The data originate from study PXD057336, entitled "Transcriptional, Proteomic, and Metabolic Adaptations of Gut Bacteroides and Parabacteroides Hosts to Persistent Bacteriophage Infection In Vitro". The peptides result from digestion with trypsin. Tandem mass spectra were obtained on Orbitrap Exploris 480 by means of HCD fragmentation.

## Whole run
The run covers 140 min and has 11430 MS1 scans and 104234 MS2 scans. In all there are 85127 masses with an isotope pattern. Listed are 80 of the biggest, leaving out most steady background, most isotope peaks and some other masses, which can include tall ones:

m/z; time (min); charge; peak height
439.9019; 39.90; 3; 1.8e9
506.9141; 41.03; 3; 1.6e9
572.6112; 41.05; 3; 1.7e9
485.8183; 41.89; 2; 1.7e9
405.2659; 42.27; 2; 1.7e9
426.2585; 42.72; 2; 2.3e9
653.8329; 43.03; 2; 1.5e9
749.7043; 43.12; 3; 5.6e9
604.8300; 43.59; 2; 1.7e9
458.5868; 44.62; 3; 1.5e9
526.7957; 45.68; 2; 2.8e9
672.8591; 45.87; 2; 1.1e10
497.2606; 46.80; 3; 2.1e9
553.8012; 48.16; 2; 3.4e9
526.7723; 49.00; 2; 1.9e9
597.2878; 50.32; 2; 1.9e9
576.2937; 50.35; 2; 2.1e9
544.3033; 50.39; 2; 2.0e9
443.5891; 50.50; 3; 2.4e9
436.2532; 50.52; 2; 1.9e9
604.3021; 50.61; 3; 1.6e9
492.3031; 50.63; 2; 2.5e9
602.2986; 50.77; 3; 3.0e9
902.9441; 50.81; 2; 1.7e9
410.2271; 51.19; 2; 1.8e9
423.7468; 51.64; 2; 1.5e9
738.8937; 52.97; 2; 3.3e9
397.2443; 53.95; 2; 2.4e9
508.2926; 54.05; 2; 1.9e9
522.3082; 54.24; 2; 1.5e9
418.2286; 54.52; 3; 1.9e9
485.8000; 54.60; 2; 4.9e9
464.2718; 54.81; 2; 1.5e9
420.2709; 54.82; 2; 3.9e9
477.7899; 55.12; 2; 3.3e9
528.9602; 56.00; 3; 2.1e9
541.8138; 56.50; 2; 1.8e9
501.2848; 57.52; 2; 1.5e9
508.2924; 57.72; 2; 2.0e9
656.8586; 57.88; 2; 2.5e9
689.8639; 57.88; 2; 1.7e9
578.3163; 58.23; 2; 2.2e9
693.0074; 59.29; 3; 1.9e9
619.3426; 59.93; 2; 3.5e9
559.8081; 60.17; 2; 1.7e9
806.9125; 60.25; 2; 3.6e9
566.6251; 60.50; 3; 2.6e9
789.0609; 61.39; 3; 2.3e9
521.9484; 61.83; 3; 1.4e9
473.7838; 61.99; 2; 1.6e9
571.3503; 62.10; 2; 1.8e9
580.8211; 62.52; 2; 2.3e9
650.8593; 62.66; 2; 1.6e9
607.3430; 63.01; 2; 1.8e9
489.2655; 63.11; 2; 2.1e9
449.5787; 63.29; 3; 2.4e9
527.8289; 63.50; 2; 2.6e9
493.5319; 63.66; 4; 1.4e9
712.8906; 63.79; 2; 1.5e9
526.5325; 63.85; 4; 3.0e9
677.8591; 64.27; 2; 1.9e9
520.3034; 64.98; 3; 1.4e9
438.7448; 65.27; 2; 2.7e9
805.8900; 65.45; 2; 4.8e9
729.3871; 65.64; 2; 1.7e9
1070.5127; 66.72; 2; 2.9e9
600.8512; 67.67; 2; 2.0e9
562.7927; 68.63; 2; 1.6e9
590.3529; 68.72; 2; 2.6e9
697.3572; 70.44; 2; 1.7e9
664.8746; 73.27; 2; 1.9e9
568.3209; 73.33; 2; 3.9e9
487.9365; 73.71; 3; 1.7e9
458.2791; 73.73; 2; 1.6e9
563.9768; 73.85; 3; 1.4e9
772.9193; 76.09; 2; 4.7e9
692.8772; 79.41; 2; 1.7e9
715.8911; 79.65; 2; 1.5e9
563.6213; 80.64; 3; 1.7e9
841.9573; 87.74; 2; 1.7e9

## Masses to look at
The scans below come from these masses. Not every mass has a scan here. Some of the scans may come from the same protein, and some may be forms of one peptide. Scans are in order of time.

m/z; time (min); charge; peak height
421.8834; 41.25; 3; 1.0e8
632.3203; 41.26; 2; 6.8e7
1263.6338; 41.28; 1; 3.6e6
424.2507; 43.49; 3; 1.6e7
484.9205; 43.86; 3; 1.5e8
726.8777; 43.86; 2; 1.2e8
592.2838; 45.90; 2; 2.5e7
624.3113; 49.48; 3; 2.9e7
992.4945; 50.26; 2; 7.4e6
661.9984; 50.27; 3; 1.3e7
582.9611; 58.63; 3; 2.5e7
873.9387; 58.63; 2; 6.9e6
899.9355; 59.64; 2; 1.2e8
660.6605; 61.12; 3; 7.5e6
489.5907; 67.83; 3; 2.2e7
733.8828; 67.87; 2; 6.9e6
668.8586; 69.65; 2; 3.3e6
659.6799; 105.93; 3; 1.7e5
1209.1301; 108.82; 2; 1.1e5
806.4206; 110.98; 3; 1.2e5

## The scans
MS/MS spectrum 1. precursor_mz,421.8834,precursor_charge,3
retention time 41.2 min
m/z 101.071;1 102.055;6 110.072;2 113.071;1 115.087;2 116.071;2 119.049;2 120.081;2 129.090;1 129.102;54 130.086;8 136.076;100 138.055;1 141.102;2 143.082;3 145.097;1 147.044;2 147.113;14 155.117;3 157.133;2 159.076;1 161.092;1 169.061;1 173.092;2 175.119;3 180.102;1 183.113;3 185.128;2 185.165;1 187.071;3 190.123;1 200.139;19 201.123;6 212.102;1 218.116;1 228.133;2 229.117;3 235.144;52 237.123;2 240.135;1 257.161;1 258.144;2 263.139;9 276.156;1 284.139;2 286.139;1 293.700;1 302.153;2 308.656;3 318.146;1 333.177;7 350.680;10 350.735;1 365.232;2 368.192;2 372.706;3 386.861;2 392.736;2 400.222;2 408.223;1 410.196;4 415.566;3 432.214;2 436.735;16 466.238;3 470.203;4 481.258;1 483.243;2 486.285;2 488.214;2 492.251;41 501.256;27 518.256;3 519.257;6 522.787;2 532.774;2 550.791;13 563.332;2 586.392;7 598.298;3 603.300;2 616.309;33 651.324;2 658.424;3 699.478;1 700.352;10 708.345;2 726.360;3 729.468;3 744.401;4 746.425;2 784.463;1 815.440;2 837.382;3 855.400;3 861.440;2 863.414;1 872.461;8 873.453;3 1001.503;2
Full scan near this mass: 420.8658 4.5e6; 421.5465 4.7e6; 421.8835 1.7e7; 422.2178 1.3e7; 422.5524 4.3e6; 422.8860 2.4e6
Interpretation: YVEGAKPWGEK
Match probability: 99%
Fragment annotation:
136.08 → imm Y
129.10 → y_1-H2O
235.14 → a_2
492.25 → y_9-H2O^2
616.31 → y_5
501.26 → y_9^2
200.14 → int AK
436.74 → y_8^2
147.11 → y_1
550.79 → y_10^2
263.14 → b_2
130.09 → y_1-NH3
872.46 → y_8
333.18 → y_3
201.12 → int VE-CO
102.06 → imm E
519.26 → y_4
744.40 → y_6
470.20 → int PWGE
598.30 → y_5-H2O
466.24 → b_8^2
229.12 → int VE
372.71 → y_6^2
308.66 → y_5^2
187.07 → int EG
284.14 → int PW
1001.50 → y_9
258.14 → y_2-H2O
815.44 → y_7
169.06 → int EG-H2O
276.16 → y_2
257.16 → int GAK
286.14 → int VEG
408.22 → y_7^2
159.08 → int EG-CO

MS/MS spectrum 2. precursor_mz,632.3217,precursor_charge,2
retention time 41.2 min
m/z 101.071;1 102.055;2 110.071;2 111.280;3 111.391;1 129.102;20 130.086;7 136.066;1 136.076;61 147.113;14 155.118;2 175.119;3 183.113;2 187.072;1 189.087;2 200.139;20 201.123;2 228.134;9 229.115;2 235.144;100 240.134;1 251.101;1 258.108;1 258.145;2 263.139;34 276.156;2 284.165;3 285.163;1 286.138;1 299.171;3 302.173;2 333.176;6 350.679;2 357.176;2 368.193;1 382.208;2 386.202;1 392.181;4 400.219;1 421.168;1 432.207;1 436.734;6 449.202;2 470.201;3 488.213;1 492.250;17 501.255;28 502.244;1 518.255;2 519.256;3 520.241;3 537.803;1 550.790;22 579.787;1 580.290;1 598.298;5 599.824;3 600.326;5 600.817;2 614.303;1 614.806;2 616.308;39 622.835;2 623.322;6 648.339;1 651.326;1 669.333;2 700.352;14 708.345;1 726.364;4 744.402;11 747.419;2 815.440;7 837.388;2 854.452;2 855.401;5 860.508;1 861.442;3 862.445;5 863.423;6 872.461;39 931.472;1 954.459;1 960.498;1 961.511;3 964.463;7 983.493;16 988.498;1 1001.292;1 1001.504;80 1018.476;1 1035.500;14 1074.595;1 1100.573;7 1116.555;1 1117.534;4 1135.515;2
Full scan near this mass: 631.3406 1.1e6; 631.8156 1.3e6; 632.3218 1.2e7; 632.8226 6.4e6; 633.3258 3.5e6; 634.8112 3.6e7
The same neutral mass as scan 1, at another charge and at about the same time. The peaks in common include that scan's y_5, y_6, y_7, y_8, y_8^2, y_9, y_9^2 and y_10^2.
Interpretation: YVEGAKPWGEK
Match probability: 99%
Fragment annotation:
235.14 → a_2
1001.50 → y_9
136.08 → imm Y
872.46 → y_8
616.31 → y_5
263.14 → b_2
501.26 → y_9^2
550.79 → y_10^2
129.10 → y_1-H2O
200.14 → int AK
492.25 → y_9-H2O^2
983.49 → y_9-H2O
147.11 → y_1
744.40 → y_6
130.09 → y_1-NH3
1100.57 → y_10
815.44 → y_7
333.18 → y_3
623.32 → prec-H2O^2
436.73 → y_8^2
598.30 → y_5-H2O
392.18 → b_3
1117.53 → b_10
520.24 → b_5
519.26 → y_4
470.20 → int PWGE
449.20 → b_4
102.06 → imm E
258.15 → y_2-H2O
276.16 → y_2
357.18 → int VEGA
854.45 → y_8-H2O
931.47 → b_8
286.14 → int VEG
648.34 → b_6
386.20 → int EGAK
187.07 → int EG
258.11 → int EGA

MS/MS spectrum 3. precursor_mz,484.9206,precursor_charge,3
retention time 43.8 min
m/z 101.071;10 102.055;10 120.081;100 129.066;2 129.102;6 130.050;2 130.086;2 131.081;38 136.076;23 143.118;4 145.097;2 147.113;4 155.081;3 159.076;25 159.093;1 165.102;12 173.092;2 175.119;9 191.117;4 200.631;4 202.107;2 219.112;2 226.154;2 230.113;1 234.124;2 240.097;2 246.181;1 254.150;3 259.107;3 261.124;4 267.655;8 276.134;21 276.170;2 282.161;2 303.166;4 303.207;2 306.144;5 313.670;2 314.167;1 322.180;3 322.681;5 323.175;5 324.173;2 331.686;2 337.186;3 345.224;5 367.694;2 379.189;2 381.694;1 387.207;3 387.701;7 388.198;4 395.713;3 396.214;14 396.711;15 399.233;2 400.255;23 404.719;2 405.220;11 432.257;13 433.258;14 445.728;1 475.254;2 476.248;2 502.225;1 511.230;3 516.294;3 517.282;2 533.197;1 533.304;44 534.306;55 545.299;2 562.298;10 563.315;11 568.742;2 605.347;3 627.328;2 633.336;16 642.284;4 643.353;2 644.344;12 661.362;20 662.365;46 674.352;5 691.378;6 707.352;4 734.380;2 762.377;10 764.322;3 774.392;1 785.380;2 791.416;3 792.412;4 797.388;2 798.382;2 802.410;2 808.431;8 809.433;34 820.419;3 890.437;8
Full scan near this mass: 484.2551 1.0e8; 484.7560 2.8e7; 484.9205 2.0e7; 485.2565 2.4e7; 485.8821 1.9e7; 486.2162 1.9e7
Interpretation: IREYAEQYPGVK
Match probability: 99%
Fragment annotation:
534.31 → a_4
136.08 → imm Y
400.26 → y_4
633.34 → b_5
563.32 → y_5
102.06 → imm E
562.30 → b_4
101.07 → imm Q
762.38 → b_6
890.44 → b_7
129.10 → y_1-H2O
691.38 → y_6
674.35 → y_6-NH3
147.11 → y_1
191.12 → b_3-H2O^2
200.63 → y_4^2
820.42 → y_7
734.38 → a_6
399.23 → b_3
802.41 → y_7-H2O
130.09 → y_1-NH3
282.16 → y_5^2
381.69 → b_6^2
246.18 → y_2
Probably co-isolated: SAFQTSGIR [z=2] - b_2 159.08, y_1 175.12, b_3 306.14, y_3 345.22, y_4 432.26, y_5 533.30, y_6 661.36, y_7 808.43

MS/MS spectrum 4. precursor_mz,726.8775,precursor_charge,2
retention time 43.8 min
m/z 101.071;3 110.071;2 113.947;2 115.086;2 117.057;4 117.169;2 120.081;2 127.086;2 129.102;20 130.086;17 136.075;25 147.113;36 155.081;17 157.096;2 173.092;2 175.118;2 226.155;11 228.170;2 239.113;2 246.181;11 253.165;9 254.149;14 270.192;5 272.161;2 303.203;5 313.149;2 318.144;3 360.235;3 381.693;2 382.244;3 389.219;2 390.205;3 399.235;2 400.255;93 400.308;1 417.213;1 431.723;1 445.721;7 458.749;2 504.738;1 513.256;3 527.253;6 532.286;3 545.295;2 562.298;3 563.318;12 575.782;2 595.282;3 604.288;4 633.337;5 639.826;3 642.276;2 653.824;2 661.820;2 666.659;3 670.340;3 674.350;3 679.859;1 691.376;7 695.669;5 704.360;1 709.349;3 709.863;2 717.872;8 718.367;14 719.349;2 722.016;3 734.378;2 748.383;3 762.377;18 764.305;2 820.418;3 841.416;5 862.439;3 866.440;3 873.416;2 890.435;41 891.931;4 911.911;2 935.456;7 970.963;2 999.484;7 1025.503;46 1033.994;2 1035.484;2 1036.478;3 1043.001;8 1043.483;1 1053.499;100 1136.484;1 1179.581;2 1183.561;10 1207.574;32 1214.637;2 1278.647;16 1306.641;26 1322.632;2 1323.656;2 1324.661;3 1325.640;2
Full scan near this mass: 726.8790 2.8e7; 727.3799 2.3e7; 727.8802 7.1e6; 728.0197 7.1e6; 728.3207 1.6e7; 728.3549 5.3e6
Same neutral mass as scan 3, at another charge and at about the same time. Shared peaks include scan 3's b_6^2, b_7, y_1, y_2, y_4, y_5, y_6 and y_7.
Interpretation: IREYAEQYPGVK
Match probability: 99%
Fragment annotation:
1053.50 → b_8
400.26 → y_4
1025.50 → a_8
890.44 → b_7
147.11 → y_1
1207.57 → b_10
1306.64 → b_11
136.08 → imm Y
129.10 → y_1-H2O
762.38 → b_6
155.08 → int PG
130.09 → y_1-NH3
1278.65 → a_11
718.37 → prec-NH3^2
254.15 → int PGV
563.32 → y_5
246.18 → y_2
1183.56 → y_10
253.17 → b_2-NH3
717.87 → prec-H2O^2
445.72 → b_7^2
691.38 → y_6
527.25 → b_8^2
633.34 → b_5
303.20 → y_3
270.19 → b_2
604.29 → b_10^2
862.44 → a_7
820.42 → y_7
318.14 → int YPG
101.07 → imm Q
1036.48 → b_8-NH3
595.28 → b_10-H2O^2
562.30 → b_4
670.34 → y_11^2
674.35 → y_6-NH3
382.24 → y_4-H2O
1179.58 → a_10
228.17 → y_2-H2O
381.69 → b_6^2
399.24 → b_3
157.10 → int GV
653.82 → b_11^2
1035.48 → b_8-H2O
661.82 → y_11-NH3^2
127.09 → int PG-CO
1322.63 → y_11-NH3
734.38 → a_6
575.78 → b_9^2
873.42 → b_7-NH3
417.21 → int YPGV

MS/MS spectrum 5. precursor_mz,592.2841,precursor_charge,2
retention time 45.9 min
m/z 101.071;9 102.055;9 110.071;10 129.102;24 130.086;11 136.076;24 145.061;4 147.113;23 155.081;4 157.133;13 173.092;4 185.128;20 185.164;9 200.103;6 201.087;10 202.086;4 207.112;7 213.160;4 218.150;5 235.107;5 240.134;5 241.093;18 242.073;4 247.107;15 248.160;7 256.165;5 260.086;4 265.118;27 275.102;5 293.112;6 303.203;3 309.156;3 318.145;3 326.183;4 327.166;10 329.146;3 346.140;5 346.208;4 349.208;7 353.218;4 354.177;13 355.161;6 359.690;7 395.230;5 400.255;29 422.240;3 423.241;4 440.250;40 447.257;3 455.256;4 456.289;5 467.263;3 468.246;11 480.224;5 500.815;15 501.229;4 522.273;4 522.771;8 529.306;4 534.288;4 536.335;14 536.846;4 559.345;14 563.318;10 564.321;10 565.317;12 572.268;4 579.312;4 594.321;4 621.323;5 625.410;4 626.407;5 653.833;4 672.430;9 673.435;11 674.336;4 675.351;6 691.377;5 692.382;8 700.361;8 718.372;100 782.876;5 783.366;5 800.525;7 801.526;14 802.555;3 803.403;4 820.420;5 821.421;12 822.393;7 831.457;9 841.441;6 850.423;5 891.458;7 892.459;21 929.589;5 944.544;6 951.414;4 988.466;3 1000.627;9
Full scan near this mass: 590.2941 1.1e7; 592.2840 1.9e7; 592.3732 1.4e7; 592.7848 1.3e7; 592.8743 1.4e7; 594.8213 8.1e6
Relative to scan 3, the neutral mass is about 269.19 Da lighter. The peaks in common include scan 3's y_1, y_4, y_5, y_6 and y_7. Moved by the same mass: that scan's b_4 to 293.11 (b_2 here).
Interpretation: EYAEQYPGVK
Match probability: 99%
Fragment annotation:
400.26 → y_4
265.12 → a_2
129.10 → y_1-H2O
136.08 → imm Y
147.11 → y_1
130.09 → y_1-NH3
563.32 → y_5
102.06 → a_1
101.07 → imm Q
891.46 → y_8
293.11 → b_2
275.10 → b_2-H2O
820.42 → y_7
691.38 → y_6
346.14 → b_3-H2O
303.20 → y_3
Probably co-isolated: LAAQKLPITTK [z=2] - b_2 185.13, y_2 248.16, b_3 256.17, y_3 349.21, y_5 559.35, y_6 672.43, y_7 800.53

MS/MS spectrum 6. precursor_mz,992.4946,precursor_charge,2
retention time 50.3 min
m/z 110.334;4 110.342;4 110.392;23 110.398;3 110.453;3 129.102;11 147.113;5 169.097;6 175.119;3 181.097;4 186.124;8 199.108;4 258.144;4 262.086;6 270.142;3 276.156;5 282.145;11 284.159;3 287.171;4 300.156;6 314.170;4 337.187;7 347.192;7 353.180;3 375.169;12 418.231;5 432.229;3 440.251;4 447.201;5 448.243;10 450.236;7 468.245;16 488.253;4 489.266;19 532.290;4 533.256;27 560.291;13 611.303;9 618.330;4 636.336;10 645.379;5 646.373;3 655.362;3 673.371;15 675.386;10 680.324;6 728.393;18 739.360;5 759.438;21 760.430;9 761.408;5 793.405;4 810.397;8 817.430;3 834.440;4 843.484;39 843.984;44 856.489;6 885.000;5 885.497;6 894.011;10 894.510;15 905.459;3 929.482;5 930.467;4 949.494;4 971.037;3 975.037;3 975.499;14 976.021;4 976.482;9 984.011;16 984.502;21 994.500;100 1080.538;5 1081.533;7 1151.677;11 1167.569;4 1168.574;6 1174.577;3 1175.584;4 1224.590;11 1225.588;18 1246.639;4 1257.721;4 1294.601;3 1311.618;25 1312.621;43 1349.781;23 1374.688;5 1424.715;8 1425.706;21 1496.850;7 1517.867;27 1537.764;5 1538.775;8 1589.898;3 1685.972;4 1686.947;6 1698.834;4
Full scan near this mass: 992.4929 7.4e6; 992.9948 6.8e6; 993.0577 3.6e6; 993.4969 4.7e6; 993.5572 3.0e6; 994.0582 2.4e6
Interpretation: GKTC(cam)LISGSGNVAQYTAEK
Match probability: 99%
Fragment annotation:
1311.62 → y_13
673.37 → b_6
560.29 → b_5
129.10 → y_1-H2O
1224.59 → y_12
448.24 → y_4
611.30 → y_5
1424.72 → y_14
810.40 → y_7
186.12 → b_2
1538.78 → y_15+i
347.19 → y_3
169.10 → b_2-NH3
1537.76 → y_15
147.11 → y_1
739.36 → y_6
447.20 → b_4
1080.54 → y_10
276.16 → y_2
645.38 → a_6
287.17 → b_3
532.29 → a_5
258.14 → y_2-H2O
1175.58 → b_12+i
1167.57 → y_11
270.14 → b_3-NH3
655.36 → b_6-H2O
1174.58 → b_12
817.43 → b_8
1294.60 → y_13-NH3

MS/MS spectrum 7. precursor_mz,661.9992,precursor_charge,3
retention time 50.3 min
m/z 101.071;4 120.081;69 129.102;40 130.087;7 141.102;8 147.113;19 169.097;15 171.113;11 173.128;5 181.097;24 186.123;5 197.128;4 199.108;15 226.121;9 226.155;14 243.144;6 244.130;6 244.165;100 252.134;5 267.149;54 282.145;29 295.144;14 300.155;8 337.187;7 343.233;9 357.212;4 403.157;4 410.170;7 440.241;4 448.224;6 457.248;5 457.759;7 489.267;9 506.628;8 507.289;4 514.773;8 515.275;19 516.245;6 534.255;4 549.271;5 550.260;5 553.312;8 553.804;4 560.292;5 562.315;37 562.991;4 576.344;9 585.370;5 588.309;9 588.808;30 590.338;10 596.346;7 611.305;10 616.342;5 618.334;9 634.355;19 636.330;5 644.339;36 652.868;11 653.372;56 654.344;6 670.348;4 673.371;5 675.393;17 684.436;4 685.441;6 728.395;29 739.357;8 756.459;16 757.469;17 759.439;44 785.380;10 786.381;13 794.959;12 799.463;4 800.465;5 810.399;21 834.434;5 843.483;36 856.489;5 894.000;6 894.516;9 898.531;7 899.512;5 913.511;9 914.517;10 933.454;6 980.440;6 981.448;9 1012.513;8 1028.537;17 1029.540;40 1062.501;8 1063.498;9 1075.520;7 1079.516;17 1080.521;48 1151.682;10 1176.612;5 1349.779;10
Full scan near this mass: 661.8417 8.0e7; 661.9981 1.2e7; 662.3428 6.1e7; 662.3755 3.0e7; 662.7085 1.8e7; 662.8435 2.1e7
The same neutral mass as scan 6, at another charge and at about the same time. The peaks in common include that scan's b_2, b_5, b_6, y_1, y_5, y_6, y_7 and y_10.
Interpretation: GKTC(cam)LISGSGNVAQYTAEK
Match probability: 90%
Fragment annotation:
1080.52 → y_10
129.10 → y_1-H2O
810.40 → y_7
147.11 → y_1
169.10 → b_2-NH3
611.31 → y_5
1063.50 → y_10-NH3
739.36 → y_6
130.09 → y_1-NH3
337.19 → b_6^2
1075.52 → b_11
186.12 → b_2
560.29 → b_5
673.37 → b_6
101.07 → imm Q
Probably co-isolated: FFDNDVNKVPK [z=2] - y_2 244.17, b_2 295.14, y_3 343.23, b_3 410.17, y_5 585.37, y_6 684.44, y_7 799.46, y_8 913.51, b_8 980.44, y_9 1028.54, b_9 1079.52

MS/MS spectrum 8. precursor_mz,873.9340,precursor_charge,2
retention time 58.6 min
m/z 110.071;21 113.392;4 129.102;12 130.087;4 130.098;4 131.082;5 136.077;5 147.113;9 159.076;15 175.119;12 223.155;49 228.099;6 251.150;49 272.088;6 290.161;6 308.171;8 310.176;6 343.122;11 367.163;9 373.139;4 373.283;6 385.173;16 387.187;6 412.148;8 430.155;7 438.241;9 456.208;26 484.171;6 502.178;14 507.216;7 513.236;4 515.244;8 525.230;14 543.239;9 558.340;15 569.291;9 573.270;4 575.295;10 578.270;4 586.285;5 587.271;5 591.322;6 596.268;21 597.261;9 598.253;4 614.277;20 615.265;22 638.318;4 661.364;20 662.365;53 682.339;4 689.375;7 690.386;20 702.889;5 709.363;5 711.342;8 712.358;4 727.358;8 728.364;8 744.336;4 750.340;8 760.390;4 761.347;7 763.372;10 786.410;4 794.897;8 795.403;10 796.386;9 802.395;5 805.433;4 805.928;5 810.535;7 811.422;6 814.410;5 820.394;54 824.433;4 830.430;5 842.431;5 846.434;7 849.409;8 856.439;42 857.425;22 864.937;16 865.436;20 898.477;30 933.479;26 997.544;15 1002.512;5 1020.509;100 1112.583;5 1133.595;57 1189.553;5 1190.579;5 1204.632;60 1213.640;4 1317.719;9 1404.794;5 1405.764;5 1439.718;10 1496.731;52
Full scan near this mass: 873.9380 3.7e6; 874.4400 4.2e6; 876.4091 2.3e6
Interpretation: HIGPETDVPAGDIGVGGR
Match probability: 90%
Fragment annotation:
1496.73 → y_16
223.16 → a_2
251.15 → b_2
898.48 → y_10
110.07 → imm H
865.44 → prec-NH3^2
385.17 → int GPET
864.94 → prec-H2O^2
997.54 → y_11
558.34 → y_6
175.12 → y_1
1439.72 → y_15
849.41 → b_8
750.34 → b_7
308.17 → b_3
711.34 → y_15-H2O^2
290.16 → b_3-H2O
1112.58 → y_12
1189.55 → b_12
1213.64 → y_13

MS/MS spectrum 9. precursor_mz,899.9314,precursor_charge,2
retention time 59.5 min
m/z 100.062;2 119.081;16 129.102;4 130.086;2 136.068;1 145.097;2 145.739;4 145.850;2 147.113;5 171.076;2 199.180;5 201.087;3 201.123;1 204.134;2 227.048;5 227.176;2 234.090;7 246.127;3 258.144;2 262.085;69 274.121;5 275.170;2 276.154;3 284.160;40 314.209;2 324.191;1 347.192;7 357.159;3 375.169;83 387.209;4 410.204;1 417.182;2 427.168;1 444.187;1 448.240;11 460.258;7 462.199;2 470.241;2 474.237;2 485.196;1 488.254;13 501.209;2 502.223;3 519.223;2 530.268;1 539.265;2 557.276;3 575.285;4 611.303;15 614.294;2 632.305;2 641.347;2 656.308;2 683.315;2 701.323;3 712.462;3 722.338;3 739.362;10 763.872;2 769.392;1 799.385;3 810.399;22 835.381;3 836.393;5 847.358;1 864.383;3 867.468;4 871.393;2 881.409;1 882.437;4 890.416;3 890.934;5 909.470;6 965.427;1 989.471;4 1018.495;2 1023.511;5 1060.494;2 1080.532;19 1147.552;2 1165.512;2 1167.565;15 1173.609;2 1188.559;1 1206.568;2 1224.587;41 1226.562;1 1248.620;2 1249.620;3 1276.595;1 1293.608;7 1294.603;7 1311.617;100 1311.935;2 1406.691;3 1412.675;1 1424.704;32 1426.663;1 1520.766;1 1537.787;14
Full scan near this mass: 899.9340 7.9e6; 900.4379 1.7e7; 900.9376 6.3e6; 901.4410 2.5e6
Against scan 6, this peptide measures about 185.13 Da lighter. The peaks in common include scan 6's y_6, y_7, y_10, y_11, y_12, y_13, y_14 and y_15. Shifted by that mass: that scan's b_5 to 375.17 (b_3 here), b_6 to 488.25 (b_4 here), b_8 to 632.31 (b_6 here), b_12 to 989.47 (b_10 here).
Interpretation: TC(cam)LISGSGNVAQYTAEK
Match probability: 99%
Fragment annotation:
1311.62 → y_13
375.17 → b_3
262.09 → b_2
1224.59 → y_12
1424.70 → y_14
810.40 → y_7
1080.53 → y_10
611.30 → y_5
1167.57 → y_11
1537.79 → y_15
488.25 → b_4
448.24 → y_4
739.36 → y_6
347.19 → y_3
460.26 → a_4
1294.60 → y_13-H2O+i
1293.61 → y_13-H2O
234.09 → a_2
909.47 → y_8
147.11 → y_1
890.93 → prec-H2O^2
1023.51 → y_9
274.12 → int C(cam)L
199.18 → int LI-CO
575.29 → b_5
129.10 → y_1-H2O
989.47 → b_10
387.21 → int C(cam)LI
701.32 → b_7-H2O
276.15 → y_2
557.28 → b_5-H2O
722.34 → y_6-NH3
201.09 → int AE
357.16 → b_3-H2O
1406.69 → y_14-H2O
246.13 → int C(cam)L-CO
314.21 → int LIS
614.29 → b_6-H2O
656.31 → y_13^2
258.14 → y_2-H2O
1206.57 → y_12-H2O
130.09 → y_1-NH3
470.24 → b_4-H2O
227.18 → int LI
632.31 → b_6
474.24 → int C(cam)LIS
769.39 → y_15^2
201.12 → int IS
1520.77 → y_15-NH3
1188.56 → b_12

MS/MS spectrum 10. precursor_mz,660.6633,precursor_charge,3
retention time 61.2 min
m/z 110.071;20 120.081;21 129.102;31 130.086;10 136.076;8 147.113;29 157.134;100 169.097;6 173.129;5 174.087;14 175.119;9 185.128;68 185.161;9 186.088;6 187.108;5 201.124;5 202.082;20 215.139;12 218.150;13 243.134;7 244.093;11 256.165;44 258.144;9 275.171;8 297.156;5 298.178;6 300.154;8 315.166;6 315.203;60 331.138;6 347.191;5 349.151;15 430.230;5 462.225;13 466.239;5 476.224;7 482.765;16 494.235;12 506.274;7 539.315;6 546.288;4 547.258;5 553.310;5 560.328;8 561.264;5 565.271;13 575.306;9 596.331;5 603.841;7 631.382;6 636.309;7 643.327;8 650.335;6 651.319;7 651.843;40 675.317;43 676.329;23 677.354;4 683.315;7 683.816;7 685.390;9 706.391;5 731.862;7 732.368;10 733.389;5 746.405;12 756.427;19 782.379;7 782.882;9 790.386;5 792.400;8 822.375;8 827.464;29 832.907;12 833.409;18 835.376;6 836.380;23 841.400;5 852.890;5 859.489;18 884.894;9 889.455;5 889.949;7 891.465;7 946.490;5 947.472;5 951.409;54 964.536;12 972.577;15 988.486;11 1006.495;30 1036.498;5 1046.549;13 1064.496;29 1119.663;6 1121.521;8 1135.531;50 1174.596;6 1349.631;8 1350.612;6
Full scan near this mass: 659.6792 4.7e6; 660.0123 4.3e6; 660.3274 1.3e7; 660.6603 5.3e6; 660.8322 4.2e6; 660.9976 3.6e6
Interpretation: NSLTTLPMGGGKGGSDFSPR as its M+1 isotope
Match probability: 99%
Fragment annotation:
675.32 → y_14^2
1064.50 → y_11
120.08 → imm F
202.08 → b_2
833.41 → y_17^2+i
174.09 → a_2
832.91 → y_17^2
732.37 → y_15^2+i
175.12 → y_1
782.88 → y_16^2+i
1349.63 → y_14
822.38 → y_8
1121.52 → y_12
782.38 → y_16^2
889.95 → y_18^2+i
506.27 → y_4
731.86 → y_15^2
315.17 → b_3
561.26 → y_12^2
841.40 → b_8-NH3
297.16 → b_3-H2O
889.46 → y_18^2

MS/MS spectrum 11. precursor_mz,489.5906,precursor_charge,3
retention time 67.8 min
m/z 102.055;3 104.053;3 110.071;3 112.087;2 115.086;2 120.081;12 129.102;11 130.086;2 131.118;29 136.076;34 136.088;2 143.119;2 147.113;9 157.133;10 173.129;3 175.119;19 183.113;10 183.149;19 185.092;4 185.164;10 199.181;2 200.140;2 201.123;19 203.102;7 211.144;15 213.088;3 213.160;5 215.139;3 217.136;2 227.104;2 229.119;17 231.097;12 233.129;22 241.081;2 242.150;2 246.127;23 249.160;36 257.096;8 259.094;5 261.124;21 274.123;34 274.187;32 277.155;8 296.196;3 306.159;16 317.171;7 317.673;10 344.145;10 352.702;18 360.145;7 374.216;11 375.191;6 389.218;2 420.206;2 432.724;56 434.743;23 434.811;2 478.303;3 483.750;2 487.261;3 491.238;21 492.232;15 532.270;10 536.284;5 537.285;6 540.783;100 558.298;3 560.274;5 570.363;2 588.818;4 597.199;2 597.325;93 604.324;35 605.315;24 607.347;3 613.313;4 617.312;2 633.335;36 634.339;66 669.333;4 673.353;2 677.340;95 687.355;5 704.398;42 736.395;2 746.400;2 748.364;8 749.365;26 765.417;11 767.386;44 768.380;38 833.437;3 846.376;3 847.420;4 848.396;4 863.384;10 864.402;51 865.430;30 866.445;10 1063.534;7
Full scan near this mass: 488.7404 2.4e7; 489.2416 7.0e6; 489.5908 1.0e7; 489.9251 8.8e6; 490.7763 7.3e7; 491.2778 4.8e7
Interpretation: LC(cam)IPDRVYQFR
Match probability: 98%
Fragment annotation:
540.78 → y_8^2
677.34 → y_10^2
597.33 → y_9^2
136.08 → imm Y
274.12 → b_2
434.74 → y_6^2
246.13 → a_2
175.12 → y_1
120.08 → imm F
532.27 → y_8-NH3^2
1063.53 → y_8-NH3
613.31 → y_4
588.82 → y_9-NH3^2
112.09 → imm R-NH3
Probably co-isolated: IDDPFDVR [z=2] - b_2 229.12, y_2 274.19, b_3 344.15, y_4 536.28, y_5 633.34, y_6 748.36

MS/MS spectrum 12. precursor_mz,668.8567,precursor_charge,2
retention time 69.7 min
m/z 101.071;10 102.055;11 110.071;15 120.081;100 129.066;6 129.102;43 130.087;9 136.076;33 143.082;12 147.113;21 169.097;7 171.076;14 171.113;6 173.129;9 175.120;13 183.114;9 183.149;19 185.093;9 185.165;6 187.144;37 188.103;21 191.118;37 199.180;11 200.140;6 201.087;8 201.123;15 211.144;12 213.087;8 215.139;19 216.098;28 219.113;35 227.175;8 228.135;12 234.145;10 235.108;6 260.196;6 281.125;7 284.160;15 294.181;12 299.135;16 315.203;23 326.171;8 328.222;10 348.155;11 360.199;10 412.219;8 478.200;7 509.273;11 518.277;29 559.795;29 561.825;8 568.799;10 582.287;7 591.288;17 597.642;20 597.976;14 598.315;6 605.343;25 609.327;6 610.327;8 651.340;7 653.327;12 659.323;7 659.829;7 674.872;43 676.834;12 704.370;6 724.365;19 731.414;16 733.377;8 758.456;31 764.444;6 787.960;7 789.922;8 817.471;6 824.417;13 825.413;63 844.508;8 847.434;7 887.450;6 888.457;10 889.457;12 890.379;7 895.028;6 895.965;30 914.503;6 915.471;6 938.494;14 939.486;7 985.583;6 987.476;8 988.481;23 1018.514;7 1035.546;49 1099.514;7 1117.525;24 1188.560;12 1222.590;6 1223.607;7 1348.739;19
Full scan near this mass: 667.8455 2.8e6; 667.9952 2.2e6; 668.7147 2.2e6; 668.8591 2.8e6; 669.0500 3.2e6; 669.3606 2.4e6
Interpretation: LSTPLTAAFNSSK
Match probability: 99%
Fragment annotation:
120.08 → imm F
825.41 → y_8
1035.55 → y_10
129.10 → y_1-H2O
518.28 → y_10^2
559.80 → y_11-H2O^2
147.11 → y_1
724.37 → y_7
284.16 → b_3-H2O
201.12 → b_2
938.49 → y_9
653.33 → y_6
509.27 → y_10-H2O^2
234.15 → y_2
568.80 → y_11^2
173.13 → a_2
130.09 → y_1-NH3
183.11 → b_2-H2O
1018.51 → y_10-NH3
582.29 → y_5
Probably co-isolated: NTTIIIPEHNIPAFKPAK [z=3] - b_2 216.10, y_3 315.20, y_7 758.46, y_9 985.58, y_12 1348.74

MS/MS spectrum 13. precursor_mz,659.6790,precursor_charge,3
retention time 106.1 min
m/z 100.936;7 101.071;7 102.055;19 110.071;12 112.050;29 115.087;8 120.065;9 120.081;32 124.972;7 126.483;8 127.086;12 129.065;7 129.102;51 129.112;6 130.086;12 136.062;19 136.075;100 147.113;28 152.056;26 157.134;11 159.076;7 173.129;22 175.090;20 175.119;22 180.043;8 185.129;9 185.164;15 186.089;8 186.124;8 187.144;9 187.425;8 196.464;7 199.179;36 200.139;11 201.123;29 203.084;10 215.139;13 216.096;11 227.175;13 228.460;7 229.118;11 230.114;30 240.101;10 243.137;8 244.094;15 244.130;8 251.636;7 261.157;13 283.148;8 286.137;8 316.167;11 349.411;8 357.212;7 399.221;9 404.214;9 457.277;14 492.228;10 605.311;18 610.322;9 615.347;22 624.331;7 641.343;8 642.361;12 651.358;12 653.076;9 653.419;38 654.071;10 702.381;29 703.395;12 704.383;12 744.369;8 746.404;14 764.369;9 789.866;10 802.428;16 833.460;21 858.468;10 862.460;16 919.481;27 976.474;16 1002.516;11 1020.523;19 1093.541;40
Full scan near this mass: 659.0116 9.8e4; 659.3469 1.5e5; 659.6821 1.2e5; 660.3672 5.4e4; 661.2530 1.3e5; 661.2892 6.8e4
Interpretation: AMLEDIAVLTGGTVISEEK as its M+1 isotope
Match probability: 99%
Fragment annotation:
129.10 → y_1-H2O
147.11 → y_1
919.48 → y_9
175.09 → a_2
1020.52 → y_10
102.06 → imm E
605.31 → y_5
862.46 → y_8
130.09 → y_1-NH3
704.38 → y_6
316.17 → b_3
1002.52 → y_10-H2O
203.08 → b_2
492.23 → y_4
744.37 → b_7

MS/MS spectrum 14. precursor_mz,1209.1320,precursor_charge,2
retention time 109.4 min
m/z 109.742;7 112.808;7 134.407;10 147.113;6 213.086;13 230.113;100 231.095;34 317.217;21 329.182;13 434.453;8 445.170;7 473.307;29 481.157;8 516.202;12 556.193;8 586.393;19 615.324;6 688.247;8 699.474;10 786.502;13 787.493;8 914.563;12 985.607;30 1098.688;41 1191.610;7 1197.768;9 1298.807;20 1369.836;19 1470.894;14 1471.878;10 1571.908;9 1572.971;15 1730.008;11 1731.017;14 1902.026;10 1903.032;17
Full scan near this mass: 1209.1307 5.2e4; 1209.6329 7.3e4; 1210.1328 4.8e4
Interpretation: TNDNAGDGTTTATVLAQSIIGVGLK
Match probability: 99%
Fragment annotation:
1098.69 → y_11
985.61 → y_10
473.31 → y_5
317.22 → y_3
1298.81 → y_13
586.39 → y_6
1369.84 → y_14
1903.03 → y_20+i
1470.89 → y_15
1731.02 → y_18+i
786.50 → y_8
329.18 → int QSI
914.56 → y_9
516.20 → b_5
1730.01 → y_18
1902.03 → y_20
699.47 → y_7
1197.77 → y_12
1571.91 → y_16
688.25 → b_7
556.19 → b_6-NH3
445.17 → b_4
147.11 → y_1

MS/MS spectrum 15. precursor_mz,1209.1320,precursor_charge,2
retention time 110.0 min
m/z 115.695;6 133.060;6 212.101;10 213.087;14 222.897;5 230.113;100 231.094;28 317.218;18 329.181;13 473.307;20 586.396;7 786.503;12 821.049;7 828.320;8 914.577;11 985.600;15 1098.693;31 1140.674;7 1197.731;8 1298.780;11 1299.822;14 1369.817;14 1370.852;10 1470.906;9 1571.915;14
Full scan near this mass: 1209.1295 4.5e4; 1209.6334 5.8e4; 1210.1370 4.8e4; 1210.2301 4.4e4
The same precursor as scan 14. Shared peaks include scan 14's y_8, y_9, y_10, y_11, y_13, y_14, y_15 and y_16.
Interpretation: TNDNAGDGTTTATVLAQSIIGVGLK
Match probability: 90%
Fragment annotation:
1098.69 → y_11
473.31 → y_5
317.22 → y_3
985.60 → y_10
1571.92 → y_16
1369.82 → y_14
329.18 → int QSI
786.50 → y_8
914.58 → y_9
1298.78 → y_13
1470.91 → y_15
828.32 → b_9-H2O
586.40 → y_6

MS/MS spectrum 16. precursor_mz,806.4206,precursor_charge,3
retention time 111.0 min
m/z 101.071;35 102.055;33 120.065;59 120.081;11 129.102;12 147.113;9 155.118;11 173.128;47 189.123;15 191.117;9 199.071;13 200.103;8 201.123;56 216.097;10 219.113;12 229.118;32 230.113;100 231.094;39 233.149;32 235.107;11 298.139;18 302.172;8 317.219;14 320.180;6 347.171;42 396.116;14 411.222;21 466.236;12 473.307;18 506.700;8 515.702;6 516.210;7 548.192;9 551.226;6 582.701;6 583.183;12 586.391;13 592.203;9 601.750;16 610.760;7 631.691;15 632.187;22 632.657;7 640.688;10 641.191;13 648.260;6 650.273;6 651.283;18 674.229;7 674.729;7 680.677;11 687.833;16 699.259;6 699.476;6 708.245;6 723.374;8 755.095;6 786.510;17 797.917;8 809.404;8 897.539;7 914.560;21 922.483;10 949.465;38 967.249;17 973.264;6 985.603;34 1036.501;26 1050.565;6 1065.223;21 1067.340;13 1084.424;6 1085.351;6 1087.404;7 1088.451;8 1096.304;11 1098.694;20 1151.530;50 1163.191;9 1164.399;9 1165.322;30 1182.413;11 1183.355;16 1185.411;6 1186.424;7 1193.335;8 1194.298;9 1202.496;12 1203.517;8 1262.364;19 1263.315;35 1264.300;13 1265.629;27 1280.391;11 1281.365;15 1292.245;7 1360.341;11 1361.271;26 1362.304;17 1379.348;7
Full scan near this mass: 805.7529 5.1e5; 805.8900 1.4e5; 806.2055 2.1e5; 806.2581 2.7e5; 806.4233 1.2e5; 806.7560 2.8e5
Same neutral mass as scan 14, at another charge, but 2 min later. The peaks in common include scan 14's y_3, y_5, y_6, y_7, y_8, y_9, y_10 and y_11.
Interpretation: TNDNAGDGTTTATVLAQSIIGVGLK
Match probability: 90%
Fragment annotation:
101.07 → imm Q
985.60 → y_10
914.56 → y_9
1098.69 → y_11
473.31 → y_5
786.51 → y_8
317.22 → y_3
586.39 → y_6
199.07 → b_2-NH3
1202.50 → b_13-H2O
129.10 → y_1-H2O
216.10 → b_2
147.11 → y_1
516.21 → b_5
897.54 → y_9-NH3
699.48 → y_7
Probably co-isolated: FAQIDSPESGIMTSK [z=2] - b_2 219.11, b_3 347.17, y_4 466.24, y_7 723.37, y_9 949.47, y_10 1036.50, y_11 1151.53

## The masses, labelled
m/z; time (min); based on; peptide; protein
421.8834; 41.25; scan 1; YVEGAKPWGEK; Glutamate dehydrogenase (A0A3E4IKB4)
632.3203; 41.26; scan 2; YVEGAKPWGEK; Glutamate dehydrogenase (A0A3E4IKB4)
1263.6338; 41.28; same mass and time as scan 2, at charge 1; YVEGAKPWGEK; Glutamate dehydrogenase (A0A3E4IKB4)
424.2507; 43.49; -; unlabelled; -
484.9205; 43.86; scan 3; IREYAEQYPGVK; Glutamate dehydrogenase (A0A3E4IKB4)
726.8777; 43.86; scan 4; IREYAEQYPGVK; Glutamate dehydrogenase (A0A3E4IKB4)
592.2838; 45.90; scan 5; EYAEQYPGVK; Glutamate dehydrogenase (A0A3E4IKB4)
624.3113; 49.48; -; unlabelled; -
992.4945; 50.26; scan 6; GKTC(cam)LISGSGNVAQYTAEK; Glutamate dehydrogenase (A0A3E4IKB4)
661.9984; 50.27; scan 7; GKTC(cam)LISGSGNVAQYTAEK; Glutamate dehydrogenase (A0A3E4IKB4)
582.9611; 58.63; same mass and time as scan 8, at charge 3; HIGPETDVPAGDIGVGGR; Glutamate dehydrogenase (A0A3E4IKB4)
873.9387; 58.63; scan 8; HIGPETDVPAGDIGVGGR; Glutamate dehydrogenase (A0A3E4IKB4)
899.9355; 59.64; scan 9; TC(cam)LISGSGNVAQYTAEK; Glutamate dehydrogenase (A0A3E4IKB4)
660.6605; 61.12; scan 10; NSLTTLPMGGGKGGSDFSPR as its M+1 isotope; Glutamate dehydrogenase (A0A3E4IKB4)
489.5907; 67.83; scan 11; LC(cam)IPDRVYQFR; Glutamate dehydrogenase (A0A3E4IKB4)
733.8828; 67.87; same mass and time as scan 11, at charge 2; LC(cam)IPDRVYQFR; Glutamate dehydrogenase (A0A3E4IKB4)
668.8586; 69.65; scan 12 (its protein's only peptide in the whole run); LSTPLTAAFNSSK; Uncharacterized protein (A0AAQ0RTI6) (rests on one peptide)
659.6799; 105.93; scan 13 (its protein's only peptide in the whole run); AMLEDIAVLTGGTVISEEK as its M+1 isotope; groEL (rests on one peptide)
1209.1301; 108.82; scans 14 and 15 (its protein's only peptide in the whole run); TNDNAGDGTTTATVLAQSIIGVGLK; groEL (rests on one peptide)
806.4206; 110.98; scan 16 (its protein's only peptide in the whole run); TNDNAGDGTTTATVLAQSIIGVGLK; groEL (rests on one peptide)

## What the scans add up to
- Scans 1, 2, 3, 4, 5, 6, 7, 8, 9, 10 and 11: 8 peptides of Glutamate dehydrogenase (DWX27_17635, A0A3E4IKB4, Bacteroides intestinalis). These scans cover residues 50-60, 113-132, 153-170, 228-246 and 289-311 of its 445 residues.
- Scans 13, 14, 15 and 16: 2 peptides of Chaperonin GroEL (groEL, A6LIG0, Parabacteroides distasonis). These scans cover residues 80-104 and 287-305 of its 546 residues.